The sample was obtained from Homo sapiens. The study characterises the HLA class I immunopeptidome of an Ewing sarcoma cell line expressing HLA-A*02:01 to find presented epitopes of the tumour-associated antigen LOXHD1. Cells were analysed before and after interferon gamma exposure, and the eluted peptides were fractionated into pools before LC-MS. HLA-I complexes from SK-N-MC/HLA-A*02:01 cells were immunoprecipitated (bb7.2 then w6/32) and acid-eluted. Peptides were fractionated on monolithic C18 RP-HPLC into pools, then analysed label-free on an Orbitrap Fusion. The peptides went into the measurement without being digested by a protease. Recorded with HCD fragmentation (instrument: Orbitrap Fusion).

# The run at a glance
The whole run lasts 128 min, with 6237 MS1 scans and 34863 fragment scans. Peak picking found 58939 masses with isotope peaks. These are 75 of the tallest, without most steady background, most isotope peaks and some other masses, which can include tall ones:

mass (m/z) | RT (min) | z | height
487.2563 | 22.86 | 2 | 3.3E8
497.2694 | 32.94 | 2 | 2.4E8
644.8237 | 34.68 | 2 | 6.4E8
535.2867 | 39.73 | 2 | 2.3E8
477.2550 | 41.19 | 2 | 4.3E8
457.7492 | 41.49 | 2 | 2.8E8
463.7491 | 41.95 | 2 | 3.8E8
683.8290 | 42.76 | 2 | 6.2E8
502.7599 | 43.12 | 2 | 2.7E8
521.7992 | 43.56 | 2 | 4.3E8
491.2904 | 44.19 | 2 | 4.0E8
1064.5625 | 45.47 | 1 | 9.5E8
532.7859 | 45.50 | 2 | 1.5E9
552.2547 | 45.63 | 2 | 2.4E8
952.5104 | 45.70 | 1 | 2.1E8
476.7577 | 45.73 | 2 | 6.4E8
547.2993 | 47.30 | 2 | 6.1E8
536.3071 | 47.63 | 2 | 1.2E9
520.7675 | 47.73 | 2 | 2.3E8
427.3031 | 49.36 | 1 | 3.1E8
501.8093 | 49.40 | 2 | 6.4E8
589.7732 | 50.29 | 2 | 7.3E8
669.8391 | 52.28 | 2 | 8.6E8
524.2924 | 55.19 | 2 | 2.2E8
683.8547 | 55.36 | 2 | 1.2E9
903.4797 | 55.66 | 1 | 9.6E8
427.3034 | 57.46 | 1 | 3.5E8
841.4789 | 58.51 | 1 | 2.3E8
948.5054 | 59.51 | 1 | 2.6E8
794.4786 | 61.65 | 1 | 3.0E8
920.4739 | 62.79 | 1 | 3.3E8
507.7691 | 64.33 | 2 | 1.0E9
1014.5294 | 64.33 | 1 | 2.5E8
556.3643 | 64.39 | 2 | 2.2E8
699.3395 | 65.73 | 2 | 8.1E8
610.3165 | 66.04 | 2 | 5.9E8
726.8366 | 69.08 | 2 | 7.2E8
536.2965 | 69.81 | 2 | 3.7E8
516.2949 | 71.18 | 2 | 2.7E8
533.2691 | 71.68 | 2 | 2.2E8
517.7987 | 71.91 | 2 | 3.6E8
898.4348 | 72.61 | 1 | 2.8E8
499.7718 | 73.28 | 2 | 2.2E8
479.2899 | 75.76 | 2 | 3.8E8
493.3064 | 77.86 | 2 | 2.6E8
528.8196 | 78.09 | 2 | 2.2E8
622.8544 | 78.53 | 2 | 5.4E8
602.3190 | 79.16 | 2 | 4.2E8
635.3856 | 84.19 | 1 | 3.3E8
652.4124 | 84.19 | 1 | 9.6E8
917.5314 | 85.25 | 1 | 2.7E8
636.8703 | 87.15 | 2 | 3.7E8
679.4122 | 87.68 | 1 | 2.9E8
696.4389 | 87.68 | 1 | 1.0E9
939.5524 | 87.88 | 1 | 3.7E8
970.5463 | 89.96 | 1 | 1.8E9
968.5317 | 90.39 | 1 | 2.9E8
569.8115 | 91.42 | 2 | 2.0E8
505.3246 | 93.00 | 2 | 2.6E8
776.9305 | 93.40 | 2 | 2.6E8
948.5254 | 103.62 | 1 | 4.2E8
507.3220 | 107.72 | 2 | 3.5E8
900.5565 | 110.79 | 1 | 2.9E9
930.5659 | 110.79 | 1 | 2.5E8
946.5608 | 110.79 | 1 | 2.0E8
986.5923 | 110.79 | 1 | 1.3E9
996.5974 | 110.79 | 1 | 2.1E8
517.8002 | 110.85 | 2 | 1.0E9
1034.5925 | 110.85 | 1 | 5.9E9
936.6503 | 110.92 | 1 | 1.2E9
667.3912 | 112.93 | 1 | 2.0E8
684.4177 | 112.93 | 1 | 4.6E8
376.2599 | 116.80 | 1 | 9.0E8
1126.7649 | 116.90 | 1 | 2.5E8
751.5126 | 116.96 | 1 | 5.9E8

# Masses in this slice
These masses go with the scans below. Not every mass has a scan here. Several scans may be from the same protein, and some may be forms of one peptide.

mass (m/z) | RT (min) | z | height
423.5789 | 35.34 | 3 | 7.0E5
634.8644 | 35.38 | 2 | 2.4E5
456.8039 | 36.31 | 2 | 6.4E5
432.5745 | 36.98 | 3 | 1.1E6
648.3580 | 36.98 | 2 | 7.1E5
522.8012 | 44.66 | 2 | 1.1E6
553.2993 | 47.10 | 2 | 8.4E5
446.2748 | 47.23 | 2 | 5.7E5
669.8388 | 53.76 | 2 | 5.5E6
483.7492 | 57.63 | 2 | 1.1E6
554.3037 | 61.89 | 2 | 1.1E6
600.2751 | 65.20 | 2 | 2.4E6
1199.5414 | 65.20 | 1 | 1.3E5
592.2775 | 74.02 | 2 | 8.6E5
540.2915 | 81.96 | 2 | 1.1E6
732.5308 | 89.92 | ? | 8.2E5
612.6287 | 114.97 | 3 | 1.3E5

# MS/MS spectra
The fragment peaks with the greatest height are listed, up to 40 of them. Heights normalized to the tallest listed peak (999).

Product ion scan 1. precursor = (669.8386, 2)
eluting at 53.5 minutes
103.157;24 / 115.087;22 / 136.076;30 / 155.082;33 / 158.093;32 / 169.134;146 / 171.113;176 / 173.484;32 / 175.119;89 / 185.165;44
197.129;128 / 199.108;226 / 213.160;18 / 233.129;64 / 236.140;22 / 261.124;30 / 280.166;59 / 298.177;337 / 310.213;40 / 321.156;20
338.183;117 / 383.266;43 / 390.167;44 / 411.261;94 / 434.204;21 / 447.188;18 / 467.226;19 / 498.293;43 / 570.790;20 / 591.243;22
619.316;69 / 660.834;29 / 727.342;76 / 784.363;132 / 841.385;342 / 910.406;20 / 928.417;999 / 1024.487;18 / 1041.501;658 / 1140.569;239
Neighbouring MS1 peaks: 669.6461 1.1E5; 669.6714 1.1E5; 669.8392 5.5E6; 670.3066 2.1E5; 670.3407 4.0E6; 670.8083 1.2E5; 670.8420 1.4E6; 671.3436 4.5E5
Peak assignments: none made
Peptide call: no peptide assigned

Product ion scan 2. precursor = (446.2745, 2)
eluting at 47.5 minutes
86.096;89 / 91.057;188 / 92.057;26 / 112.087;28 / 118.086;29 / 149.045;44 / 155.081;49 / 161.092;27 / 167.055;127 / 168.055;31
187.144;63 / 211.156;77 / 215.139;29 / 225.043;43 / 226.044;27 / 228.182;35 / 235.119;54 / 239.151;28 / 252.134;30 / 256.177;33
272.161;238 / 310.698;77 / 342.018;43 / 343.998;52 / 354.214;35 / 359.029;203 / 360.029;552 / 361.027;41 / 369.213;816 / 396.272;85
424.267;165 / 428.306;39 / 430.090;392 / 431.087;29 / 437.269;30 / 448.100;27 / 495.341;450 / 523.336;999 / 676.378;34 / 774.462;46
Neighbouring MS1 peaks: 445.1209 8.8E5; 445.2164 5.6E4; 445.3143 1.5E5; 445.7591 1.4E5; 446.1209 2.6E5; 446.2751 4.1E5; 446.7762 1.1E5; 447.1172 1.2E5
Peak assignments: 118.086: y(1) +V, 272.161: y(3) +PG, 369.213: y(4) +P, 256.177: b(2) +RV, 424.267: b(4) +PA, 523.336: b(5) +V, 310.698: b(6)++ +P, 774.462: b(8) +PG, 239.151: b(2)-NH3, 228.182: a(2), 396.272: a(4), 495.341: a(5), 437.269: prec-H2O++, 155.081: internal PG, 252.134: internal PPG, 112.087: R-NH3 immonium
Peptide call: RVPAVPPGV
Est. probability: 0.99
Also possible: none
Protein: DNA-directed RNA polymerase III subunit RPC5 (POLR3E, Q9NVU0)

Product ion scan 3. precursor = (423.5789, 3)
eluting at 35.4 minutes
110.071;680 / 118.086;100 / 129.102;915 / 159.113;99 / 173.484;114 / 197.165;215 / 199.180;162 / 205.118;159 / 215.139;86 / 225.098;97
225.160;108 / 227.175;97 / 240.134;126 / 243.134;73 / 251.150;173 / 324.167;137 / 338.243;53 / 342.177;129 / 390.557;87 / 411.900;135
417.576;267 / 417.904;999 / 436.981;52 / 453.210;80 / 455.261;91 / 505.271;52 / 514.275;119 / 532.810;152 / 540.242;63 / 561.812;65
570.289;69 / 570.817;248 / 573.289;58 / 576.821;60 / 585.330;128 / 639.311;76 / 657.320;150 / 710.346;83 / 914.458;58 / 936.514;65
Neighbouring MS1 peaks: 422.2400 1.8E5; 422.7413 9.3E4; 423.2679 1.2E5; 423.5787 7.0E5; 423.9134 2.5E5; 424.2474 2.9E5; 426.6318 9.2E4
Peak assignments: 118.086: y(1) +V, 205.118: y(2) +S, 342.177: y(3) +H, 455.261: y(4) +L, 570.289: y(5) +D, 657.320: y(6) +S, 914.458: y(8) +EK, 514.275: y(9)++ +L, 570.817: y(10)++ +L, 532.810: b(9)++, 324.167: y(3)-H2O, 639.311: y(6)-H2O, 505.271: y(9)-H2O++, 561.812: y(10)-H2O++, 225.160: b(2)-NH3, 338.243: b(3)-NH3, 417.576: prec-H2O+++, 417.904: prec-NH3+++, 199.180: internal LL-CO, 215.139: internal LE-CO, 225.098: internal HS, 227.175: internal LL, 243.134: internal LE, 251.150: internal LH, 453.210: internal SDLH, 110.071: H immonium
Peptide call: KLLEKSDLHSV
Est. probability: 0.99
Also possible: none
Protein: Autophagy-related protein 16-1 (ATG16L1, Q676U5)

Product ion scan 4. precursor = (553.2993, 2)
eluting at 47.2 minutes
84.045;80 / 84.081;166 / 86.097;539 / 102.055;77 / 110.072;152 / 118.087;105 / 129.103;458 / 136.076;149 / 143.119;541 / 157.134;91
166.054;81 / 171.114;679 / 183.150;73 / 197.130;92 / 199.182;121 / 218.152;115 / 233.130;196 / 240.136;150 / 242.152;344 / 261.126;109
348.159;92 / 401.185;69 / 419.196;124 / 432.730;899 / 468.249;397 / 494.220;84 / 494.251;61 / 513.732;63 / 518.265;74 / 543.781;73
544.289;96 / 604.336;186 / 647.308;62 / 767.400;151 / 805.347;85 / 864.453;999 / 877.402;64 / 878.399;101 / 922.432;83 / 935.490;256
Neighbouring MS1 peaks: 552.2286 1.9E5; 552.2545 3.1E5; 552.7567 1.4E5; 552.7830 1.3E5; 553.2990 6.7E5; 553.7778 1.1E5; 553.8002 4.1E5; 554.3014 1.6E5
Peak assignments: 218.152: y(2) +KA, 604.336: y(6), 767.400: y(7) +Y, 864.453: y(8) +P, 432.730: y(8)++, 935.490: y(9) +A, 468.249: y(9)++, 171.114: b(2) +GL, 242.152: b(3) +A, 143.119: a(2), 233.130: internal PY-CO, 261.126: internal PY, 348.159: internal PYS, 419.196: internal APYS, 518.265: internal PYSAV, 647.308: internal PYSAVE, 84.045: E-H2O immonium, 84.081: K-NH3 immonium, 86.097: L/I immonium, 102.055: E immonium, 136.076: Y immonium
Peptide call: GLAPYSAVEKA
Est. probability: 0.99
Also possible: none
Protein: Lysine-specific demethylase 5B (KDM5B, Q9UGL1)

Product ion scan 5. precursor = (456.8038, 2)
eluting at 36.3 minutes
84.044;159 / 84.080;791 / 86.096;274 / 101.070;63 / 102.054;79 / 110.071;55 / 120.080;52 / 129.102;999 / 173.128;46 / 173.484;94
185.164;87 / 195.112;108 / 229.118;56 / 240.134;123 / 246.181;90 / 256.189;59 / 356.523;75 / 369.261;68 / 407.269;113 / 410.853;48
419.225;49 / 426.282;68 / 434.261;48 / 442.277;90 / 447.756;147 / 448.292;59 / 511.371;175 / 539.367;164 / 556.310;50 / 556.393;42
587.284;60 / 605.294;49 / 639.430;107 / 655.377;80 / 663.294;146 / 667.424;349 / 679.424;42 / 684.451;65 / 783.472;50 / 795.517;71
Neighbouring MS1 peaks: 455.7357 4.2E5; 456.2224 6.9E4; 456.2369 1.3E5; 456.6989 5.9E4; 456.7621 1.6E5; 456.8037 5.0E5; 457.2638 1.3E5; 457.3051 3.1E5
Peak assignments: 246.181: y(2) +KV, 407.269: y(7)++, 369.261: b(3) +VLR, 426.282: b(4) +G, 539.367: b(5) +I, 667.424: b(6) +Q, 795.517: b(7) +K, 185.164: a(2), 511.371: a(5), 639.430: a(6), 448.292: prec-NH3++, 84.044: Q-NH3 immonium, 84.080: K-NH3 immonium, 86.096: L/I immonium, 101.070: Q immonium
Peptide call: VLRGIQKV
Est. probability: 0.99
Also possible: none
Protein: DNA-directed RNA polymerase III subunit RPC5 (POLR3E, Q9NVU0)

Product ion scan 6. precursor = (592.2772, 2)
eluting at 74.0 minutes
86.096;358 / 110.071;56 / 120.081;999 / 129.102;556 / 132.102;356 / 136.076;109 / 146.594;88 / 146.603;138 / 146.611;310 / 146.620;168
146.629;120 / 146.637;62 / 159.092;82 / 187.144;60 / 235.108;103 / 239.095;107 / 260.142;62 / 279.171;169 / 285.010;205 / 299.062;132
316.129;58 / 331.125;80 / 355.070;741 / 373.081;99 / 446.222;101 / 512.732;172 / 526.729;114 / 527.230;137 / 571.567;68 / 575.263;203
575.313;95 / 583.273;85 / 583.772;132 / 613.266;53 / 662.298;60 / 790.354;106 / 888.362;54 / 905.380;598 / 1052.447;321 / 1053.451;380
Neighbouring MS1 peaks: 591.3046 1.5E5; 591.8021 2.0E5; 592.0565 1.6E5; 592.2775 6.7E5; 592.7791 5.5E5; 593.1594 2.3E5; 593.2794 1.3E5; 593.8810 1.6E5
Peak assignments: 132.102: y(1) +L, 279.171: y(2) +F, 260.142: b(2) +KM, 446.222: b(3) +W, 575.263: b(4) +E, 662.298: b(5) +S, 790.354: b(6) +Q, 905.380: b(7) +D, 1052.447: b(8) +F, 526.729: b(8)++, 888.362: b(7)-NH3, 583.273: prec-H2O++, 316.129: internal WE, 331.125: internal SQD, 86.096: L/I immonium, 120.081: F immonium, 159.092: W immonium, 527.230: b(8)++ isotope, 1053.451: b(8) isotope
Peptide call: KMWESQDFL
Est. probability: 0.99
Also possible: none
Protein: Uncharacterized protein C20orf96 (C20orf96, Q9NUD7)

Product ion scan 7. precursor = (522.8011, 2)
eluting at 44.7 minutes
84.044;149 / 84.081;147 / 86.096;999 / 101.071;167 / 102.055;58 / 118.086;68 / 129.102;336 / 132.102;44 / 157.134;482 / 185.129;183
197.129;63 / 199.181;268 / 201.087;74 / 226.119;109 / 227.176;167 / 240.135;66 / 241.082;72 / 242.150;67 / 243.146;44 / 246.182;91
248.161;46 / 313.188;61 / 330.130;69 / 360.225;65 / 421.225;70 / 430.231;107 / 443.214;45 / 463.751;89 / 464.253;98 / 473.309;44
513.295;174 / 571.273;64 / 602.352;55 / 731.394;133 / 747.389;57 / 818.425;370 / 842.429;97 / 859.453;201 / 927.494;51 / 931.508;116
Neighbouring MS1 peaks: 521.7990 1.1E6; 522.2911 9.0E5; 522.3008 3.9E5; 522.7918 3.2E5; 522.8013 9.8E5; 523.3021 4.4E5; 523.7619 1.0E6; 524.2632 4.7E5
Peak assignments: 248.161: y(2) +KT, 747.389: y(6), 818.425: y(7) +A, 931.508: y(8) +L, 227.176: b(2) +IL, 102.055: y(1)-H2O, 199.181: a(2), 330.130: internal AEE, 443.214: internal LAEE, 84.044: E-H2O immonium, 84.081: K-NH3 immonium, 86.096: L/I immonium, 101.071: Q immonium
Peptide call: ILAEELQKT
Est. probability: 0.99
Also possible: none
Protein: PH domain leucine-rich repeat-containing protein phosphatase 1 (PHLPP1, O60346)
Apparently also in the isolation window: AIQEELNKV [z=2] - 118.086: y(1), 185.129: b(2), 246.182: y(2), 313.188: b(3), 360.225: y(3), 473.309: y(4), 571.273: b(5), 602.352: y(5), 731.394: y(6), 859.453: y(7)

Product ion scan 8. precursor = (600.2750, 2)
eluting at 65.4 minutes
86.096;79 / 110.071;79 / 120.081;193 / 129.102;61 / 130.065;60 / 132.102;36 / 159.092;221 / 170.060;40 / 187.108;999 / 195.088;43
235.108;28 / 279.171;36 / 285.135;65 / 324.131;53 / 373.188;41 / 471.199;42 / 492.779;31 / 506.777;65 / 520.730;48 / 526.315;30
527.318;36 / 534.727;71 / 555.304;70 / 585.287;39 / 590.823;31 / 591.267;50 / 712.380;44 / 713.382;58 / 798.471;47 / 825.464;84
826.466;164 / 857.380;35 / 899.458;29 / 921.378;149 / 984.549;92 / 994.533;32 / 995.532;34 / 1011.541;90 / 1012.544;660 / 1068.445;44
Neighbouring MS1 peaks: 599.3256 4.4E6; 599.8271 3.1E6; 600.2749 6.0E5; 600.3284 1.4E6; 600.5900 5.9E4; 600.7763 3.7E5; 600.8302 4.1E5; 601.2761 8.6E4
Compared with scan 6, this peptide measures about 16.00 Da heavier. Shared peaks include that scan's y(1) and y(2). Shifted by that mass, divided by the ion's charge: that scan's b(7) to 921.378, b(8) to 1068.445, b(8)++ to 534.727.
Peak assignments: 132.102: y(1) +L, 279.171: y(2) +F, 921.378: b(7), 1068.445: b(8) +F, 534.727: b(8)++, 857.380: b(7)-CH4SO, 86.096: L/I immonium, 120.081: F immonium, 159.092: W immonium
Peptide call: KM[Oxidation]WESQDFL
Est. probability: 0.90
Also possible: none
Protein: Uncharacterized protein C20orf96 (C20orf96, Q9NUD7)

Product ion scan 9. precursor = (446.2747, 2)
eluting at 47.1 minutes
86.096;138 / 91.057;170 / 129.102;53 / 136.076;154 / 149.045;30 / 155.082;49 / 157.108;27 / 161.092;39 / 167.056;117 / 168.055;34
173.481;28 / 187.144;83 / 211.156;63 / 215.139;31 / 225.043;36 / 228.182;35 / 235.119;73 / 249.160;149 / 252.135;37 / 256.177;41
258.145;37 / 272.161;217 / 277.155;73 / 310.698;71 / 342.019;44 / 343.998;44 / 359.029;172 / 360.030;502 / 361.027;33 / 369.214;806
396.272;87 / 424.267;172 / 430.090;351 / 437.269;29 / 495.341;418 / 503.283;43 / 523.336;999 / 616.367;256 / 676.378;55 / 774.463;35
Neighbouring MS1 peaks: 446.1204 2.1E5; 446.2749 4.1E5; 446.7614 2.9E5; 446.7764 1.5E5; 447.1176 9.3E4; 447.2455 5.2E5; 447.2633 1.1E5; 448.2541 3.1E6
The same precursor as scan 2 and at about the same time. Shared peaks include that scan's b(2), b(4), b(5), b(6)++, b(8), y(3) and y(4).
Peak assignments: 272.161: y(3) +PGV, 369.214: y(4) +P, 256.177: b(2) +RV, 424.267: b(4) +PA, 523.336: b(5) +V, 310.698: b(6)++ +P, 774.463: b(8) +PG, 228.182: a(2), 396.272: a(4), 495.341: a(5), 437.269: prec-H2O++, 155.082: internal PG, 252.135: internal PPG
Peptide call: RVPAVPPGV
Est. probability: 0.99
Also possible: none
Protein: DNA-directed RNA polymerase III subunit RPC5 (POLR3E, Q9NVU0)

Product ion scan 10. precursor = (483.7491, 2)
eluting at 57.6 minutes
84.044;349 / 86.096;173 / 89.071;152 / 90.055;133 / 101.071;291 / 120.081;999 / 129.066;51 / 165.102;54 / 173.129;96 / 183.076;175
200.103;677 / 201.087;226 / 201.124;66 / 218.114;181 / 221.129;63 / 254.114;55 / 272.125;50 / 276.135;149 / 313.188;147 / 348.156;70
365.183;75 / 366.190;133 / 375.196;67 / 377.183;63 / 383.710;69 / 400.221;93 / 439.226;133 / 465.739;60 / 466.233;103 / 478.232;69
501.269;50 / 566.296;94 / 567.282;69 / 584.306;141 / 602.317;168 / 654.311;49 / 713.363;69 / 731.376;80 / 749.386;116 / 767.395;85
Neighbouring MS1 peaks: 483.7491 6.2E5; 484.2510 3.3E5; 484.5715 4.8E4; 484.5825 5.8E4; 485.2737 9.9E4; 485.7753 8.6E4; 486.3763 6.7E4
Peak assignments: 90.055: y(1) +A, 218.114: y(2) +Q, 365.183: y(3) +F, 466.233: y(4) +T, 567.282: y(5) +T, 654.311: y(6) +S, 767.395: y(7) +L, 200.103: b(2) +AQ, 313.188: b(3) +L, 400.221: b(4) +S, 501.269: b(5) +T, 602.317: b(6) +T, 749.386: b(7) +F, 201.087: y(2)-NH3, 348.156: y(3)-NH3, 183.076: b(2)-NH3, 584.306: b(6)-H2O, 731.376: b(7)-H2O, 173.129: internal LS-CO, 201.124: internal LS, 276.135: internal FQ, 377.183: internal TFQ, 478.232: internal TTFQ, 84.044: Q-NH3 immonium, 86.096: L/I immonium, 101.071: Q immonium, 120.081: F immonium
Peptide call: AQLSTTFQA
Est. probability: 0.99
Also possible: none
Protein: Guanylate-binding protein 5 (GBP5, Q96PP8)

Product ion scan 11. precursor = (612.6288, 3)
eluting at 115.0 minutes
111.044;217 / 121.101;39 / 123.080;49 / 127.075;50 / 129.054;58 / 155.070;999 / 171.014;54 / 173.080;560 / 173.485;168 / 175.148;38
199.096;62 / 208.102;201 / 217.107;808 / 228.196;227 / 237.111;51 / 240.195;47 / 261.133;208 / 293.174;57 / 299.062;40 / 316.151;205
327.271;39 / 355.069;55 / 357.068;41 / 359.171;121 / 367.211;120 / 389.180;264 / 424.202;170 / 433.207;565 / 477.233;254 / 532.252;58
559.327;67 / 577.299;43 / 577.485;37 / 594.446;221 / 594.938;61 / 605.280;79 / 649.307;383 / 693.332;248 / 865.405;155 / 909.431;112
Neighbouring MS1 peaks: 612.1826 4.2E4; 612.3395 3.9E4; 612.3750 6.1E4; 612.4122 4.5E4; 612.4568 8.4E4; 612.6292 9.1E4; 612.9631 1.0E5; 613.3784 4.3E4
Peak assignments: none made
Peptide call: none found

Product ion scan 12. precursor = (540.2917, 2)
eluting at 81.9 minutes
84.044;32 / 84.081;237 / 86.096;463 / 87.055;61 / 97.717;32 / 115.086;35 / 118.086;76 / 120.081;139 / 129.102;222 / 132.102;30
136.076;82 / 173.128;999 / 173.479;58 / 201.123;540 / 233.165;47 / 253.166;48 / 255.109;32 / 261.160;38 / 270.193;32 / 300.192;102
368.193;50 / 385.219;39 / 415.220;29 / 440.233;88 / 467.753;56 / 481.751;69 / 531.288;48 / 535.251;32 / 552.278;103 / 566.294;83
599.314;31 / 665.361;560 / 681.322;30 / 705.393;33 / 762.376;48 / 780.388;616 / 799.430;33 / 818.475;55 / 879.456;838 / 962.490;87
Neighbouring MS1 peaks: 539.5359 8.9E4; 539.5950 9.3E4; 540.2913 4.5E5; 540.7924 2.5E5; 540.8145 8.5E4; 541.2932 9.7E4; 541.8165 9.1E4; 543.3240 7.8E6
Peak assignments: 118.086: y(1) +V, 552.278: y(4) +RDY, 665.361: y(5) +I, 780.388: y(6) +D, 879.456: y(7) +V, 440.233: y(7)++, 201.123: b(2) +SL, 300.192: b(3) +V, 415.220: b(4) +D, 799.430: b(7) +IRD, 962.490: b(8) +Y, 481.751: b(8)++, 535.251: y(4)-NH3, 762.376: y(6)-H2O, 173.128: a(2), 531.288: prec-H2O++, 270.193: internal IR, 385.219: internal DIR, 86.096: L/I immonium, 136.076: Y immonium
Peptide call: SLVDIRDYV
Est. probability: 0.99
Also possible: none
Protein: Alpha-mannosidase 2x (MAN2A2, P49641)

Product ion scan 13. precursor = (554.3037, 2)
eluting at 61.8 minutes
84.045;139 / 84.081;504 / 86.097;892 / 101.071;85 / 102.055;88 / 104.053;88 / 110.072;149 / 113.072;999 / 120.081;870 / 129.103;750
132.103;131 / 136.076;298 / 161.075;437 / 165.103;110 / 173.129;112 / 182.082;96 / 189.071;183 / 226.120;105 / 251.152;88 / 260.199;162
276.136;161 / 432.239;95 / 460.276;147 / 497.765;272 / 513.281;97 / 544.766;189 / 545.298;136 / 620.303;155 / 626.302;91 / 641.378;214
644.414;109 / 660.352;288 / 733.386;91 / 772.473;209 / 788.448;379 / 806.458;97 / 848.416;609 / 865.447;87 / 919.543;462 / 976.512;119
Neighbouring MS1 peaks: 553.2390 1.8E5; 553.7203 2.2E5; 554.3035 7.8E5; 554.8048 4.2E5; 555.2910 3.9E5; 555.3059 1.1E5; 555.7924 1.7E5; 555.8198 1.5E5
Peak assignments: 132.103: y(1) +L, 260.199: y(2) +K, 644.414: y(5) +RLD, 772.473: y(6) +Q, 919.543: y(7) +F, 460.276: y(7)++, 189.071: b(2) +GM, 620.303: b(5) +FQR, 733.386: b(6) +L, 848.416: b(7) +D, 976.512: b(8) +K, 161.075: a(2), 545.298: prec-H2O++, 276.136: internal FQ, 432.239: internal FQR, 513.281: internal QRLD, 84.045: Q-NH3 immonium, 84.081: K-NH3 immonium, 86.097: L/I immonium, 101.071: Q immonium, 104.053: M immonium, 120.081: F immonium
Peptide call: GMFQRLDKL
Est. probability: 0.99
Also possible: none
Protein: Elongation factor 1-gamma (EEF1G, P26641)

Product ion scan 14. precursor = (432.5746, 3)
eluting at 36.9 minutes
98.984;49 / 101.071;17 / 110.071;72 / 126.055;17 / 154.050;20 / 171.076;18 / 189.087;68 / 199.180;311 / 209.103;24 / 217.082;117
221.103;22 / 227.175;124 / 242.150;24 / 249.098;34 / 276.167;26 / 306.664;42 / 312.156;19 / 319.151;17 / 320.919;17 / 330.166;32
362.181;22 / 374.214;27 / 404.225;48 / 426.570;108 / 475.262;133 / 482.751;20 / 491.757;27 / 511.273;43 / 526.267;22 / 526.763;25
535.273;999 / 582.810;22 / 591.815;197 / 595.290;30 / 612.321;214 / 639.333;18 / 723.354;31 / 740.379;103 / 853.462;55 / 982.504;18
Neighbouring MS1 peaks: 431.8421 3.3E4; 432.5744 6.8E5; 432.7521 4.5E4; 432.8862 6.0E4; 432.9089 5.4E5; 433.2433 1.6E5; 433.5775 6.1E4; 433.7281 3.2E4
Peak assignments: 276.167: y(2) +RT, 404.225: y(3) +Q, 475.262: y(4) +A, 612.321: y(5) +H, 306.664: y(5)++, 740.379: y(6) +Q, 853.462: y(7) +L, 982.504: y(8) +E, 491.757: y(8)++, 535.273: y(9)++ +S, 591.815: y(10)++ +L, 227.175: b(2) +LL, 595.290: y(5)-NH3, 723.354: y(6)-NH3, 362.181: y(6)-NH3++, 482.751: y(8)-H2O++, 526.267: y(9)-H2O++, 526.763: y(9)-NH3++, 582.810: y(10)-H2O++, 199.180: a(2), 426.570: prec-H2O+++, 189.087: internal SE-CO, 209.103: internal HA, 217.082: internal SE, 242.150: internal LQ, 312.156: internal LSE-H2O, 330.166: internal LSE, 101.071: Q immonium, 110.071: H immonium
Peptide call: LLSELQHAQRT
Est. probability: 0.99
Also possible: none
Protein: Guanylate-binding protein 5 (GBP5, Q96PP8)

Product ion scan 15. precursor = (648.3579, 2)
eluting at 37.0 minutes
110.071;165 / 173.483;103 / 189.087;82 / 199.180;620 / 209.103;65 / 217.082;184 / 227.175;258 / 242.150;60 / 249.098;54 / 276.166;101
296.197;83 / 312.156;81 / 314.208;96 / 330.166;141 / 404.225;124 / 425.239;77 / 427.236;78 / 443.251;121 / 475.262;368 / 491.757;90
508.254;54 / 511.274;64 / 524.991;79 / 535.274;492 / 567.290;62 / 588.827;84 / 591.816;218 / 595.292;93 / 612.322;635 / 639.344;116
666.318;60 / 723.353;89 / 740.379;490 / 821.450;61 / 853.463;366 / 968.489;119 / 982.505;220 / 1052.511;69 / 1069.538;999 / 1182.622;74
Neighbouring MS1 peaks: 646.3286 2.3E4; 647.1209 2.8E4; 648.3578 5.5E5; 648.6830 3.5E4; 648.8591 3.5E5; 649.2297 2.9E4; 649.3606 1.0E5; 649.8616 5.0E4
Same neutral mass as scan 14, in a different charge state and at about the same time. Recurring here: scan 14's y(4), y(5), y(6), y(7), y(8), y(8)++, y(9)++ and y(10)++.
Peak assignments: 276.166: y(2) +RT, 404.225: y(3) +Q, 475.262: y(4) +A, 612.322: y(5) +H, 740.379: y(6) +Q, 853.463: y(7) +L, 427.236: y(7)++, 982.505: y(8) +E, 491.757: y(8)++, 1069.538: y(9) +S, 535.274: y(9)++, 1182.622: y(10) +L, 591.816: y(10)++, 227.175: b(2) +LL, 314.208: b(3) +S, 443.251: b(4) +E, 821.450: b(7) +LQH, 588.827: b(10)++ +AQR, 595.292: y(5)-NH3, 723.353: y(6)-NH3, 1052.511: y(9)-NH3, 296.197: b(3)-H2O, 425.239: b(4)-H2O, 199.180: a(2), 189.087: internal SE-CO, 209.103: internal HA, 217.082: internal SE, 242.150: internal LQ, 312.156: internal LSE-H2O, 330.166: internal LSE, 508.254: internal ELQH, 110.071: H immonium
Peptide call: LLSELQHAQRT
Est. probability: 0.99
Also possible: none
Protein: Guanylate-binding protein 5 (GBP5, Q96PP8)

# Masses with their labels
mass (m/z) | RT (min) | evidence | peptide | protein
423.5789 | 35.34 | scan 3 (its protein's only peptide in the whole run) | KLLEKSDLHSV | ATG16L1 (rests on one peptide)
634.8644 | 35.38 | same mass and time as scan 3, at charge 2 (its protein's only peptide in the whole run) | KLLEKSDLHSV | ATG16L1 (rests on one peptide)
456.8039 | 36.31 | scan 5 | VLRGIQKV | POLR3E
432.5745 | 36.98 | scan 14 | LLSELQHAQRT | GBP5
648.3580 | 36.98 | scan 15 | LLSELQHAQRT | GBP5
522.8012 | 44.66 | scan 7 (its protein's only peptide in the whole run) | ILAEELQKT | PHLPP1 (rests on one peptide)
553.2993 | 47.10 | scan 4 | GLAPYSAVEKA | KDM5B
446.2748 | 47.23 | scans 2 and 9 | RVPAVPPGV | POLR3E
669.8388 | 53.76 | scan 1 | not assigned | -
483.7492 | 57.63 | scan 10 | AQLSTTFQA | GBP5
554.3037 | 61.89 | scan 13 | GMFQRLDKL | EEF1G
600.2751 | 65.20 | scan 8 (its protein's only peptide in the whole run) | KM[Oxidation]WESQDFL | C20orf96 (rests on one peptide)
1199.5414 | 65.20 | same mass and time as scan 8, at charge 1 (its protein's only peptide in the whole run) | KM[Oxidation]WESQDFL | C20orf96 (rests on one peptide)
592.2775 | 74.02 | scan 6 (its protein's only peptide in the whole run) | KMWESQDFL | C20orf96 (rests on one peptide)
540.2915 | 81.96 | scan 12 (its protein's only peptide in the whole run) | SLVDIRDYV | MAN2A2 (rests on one peptide)
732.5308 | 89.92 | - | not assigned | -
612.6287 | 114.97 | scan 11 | not assigned | -

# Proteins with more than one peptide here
- Scans 2, 5 and 9: 2 peptides of DNA-directed RNA polymerase III subunit RPC5 (POLR3E, Q9NVU0). These scans cover residues 310-317 and 487-495 of its 708 residues.
- Scans 10, 14 and 15: 2 peptides of Guanylate-binding protein 5 (GBP5, Q96PP8). These scans cover residues 553-561 and 566-576 of its 586 residues.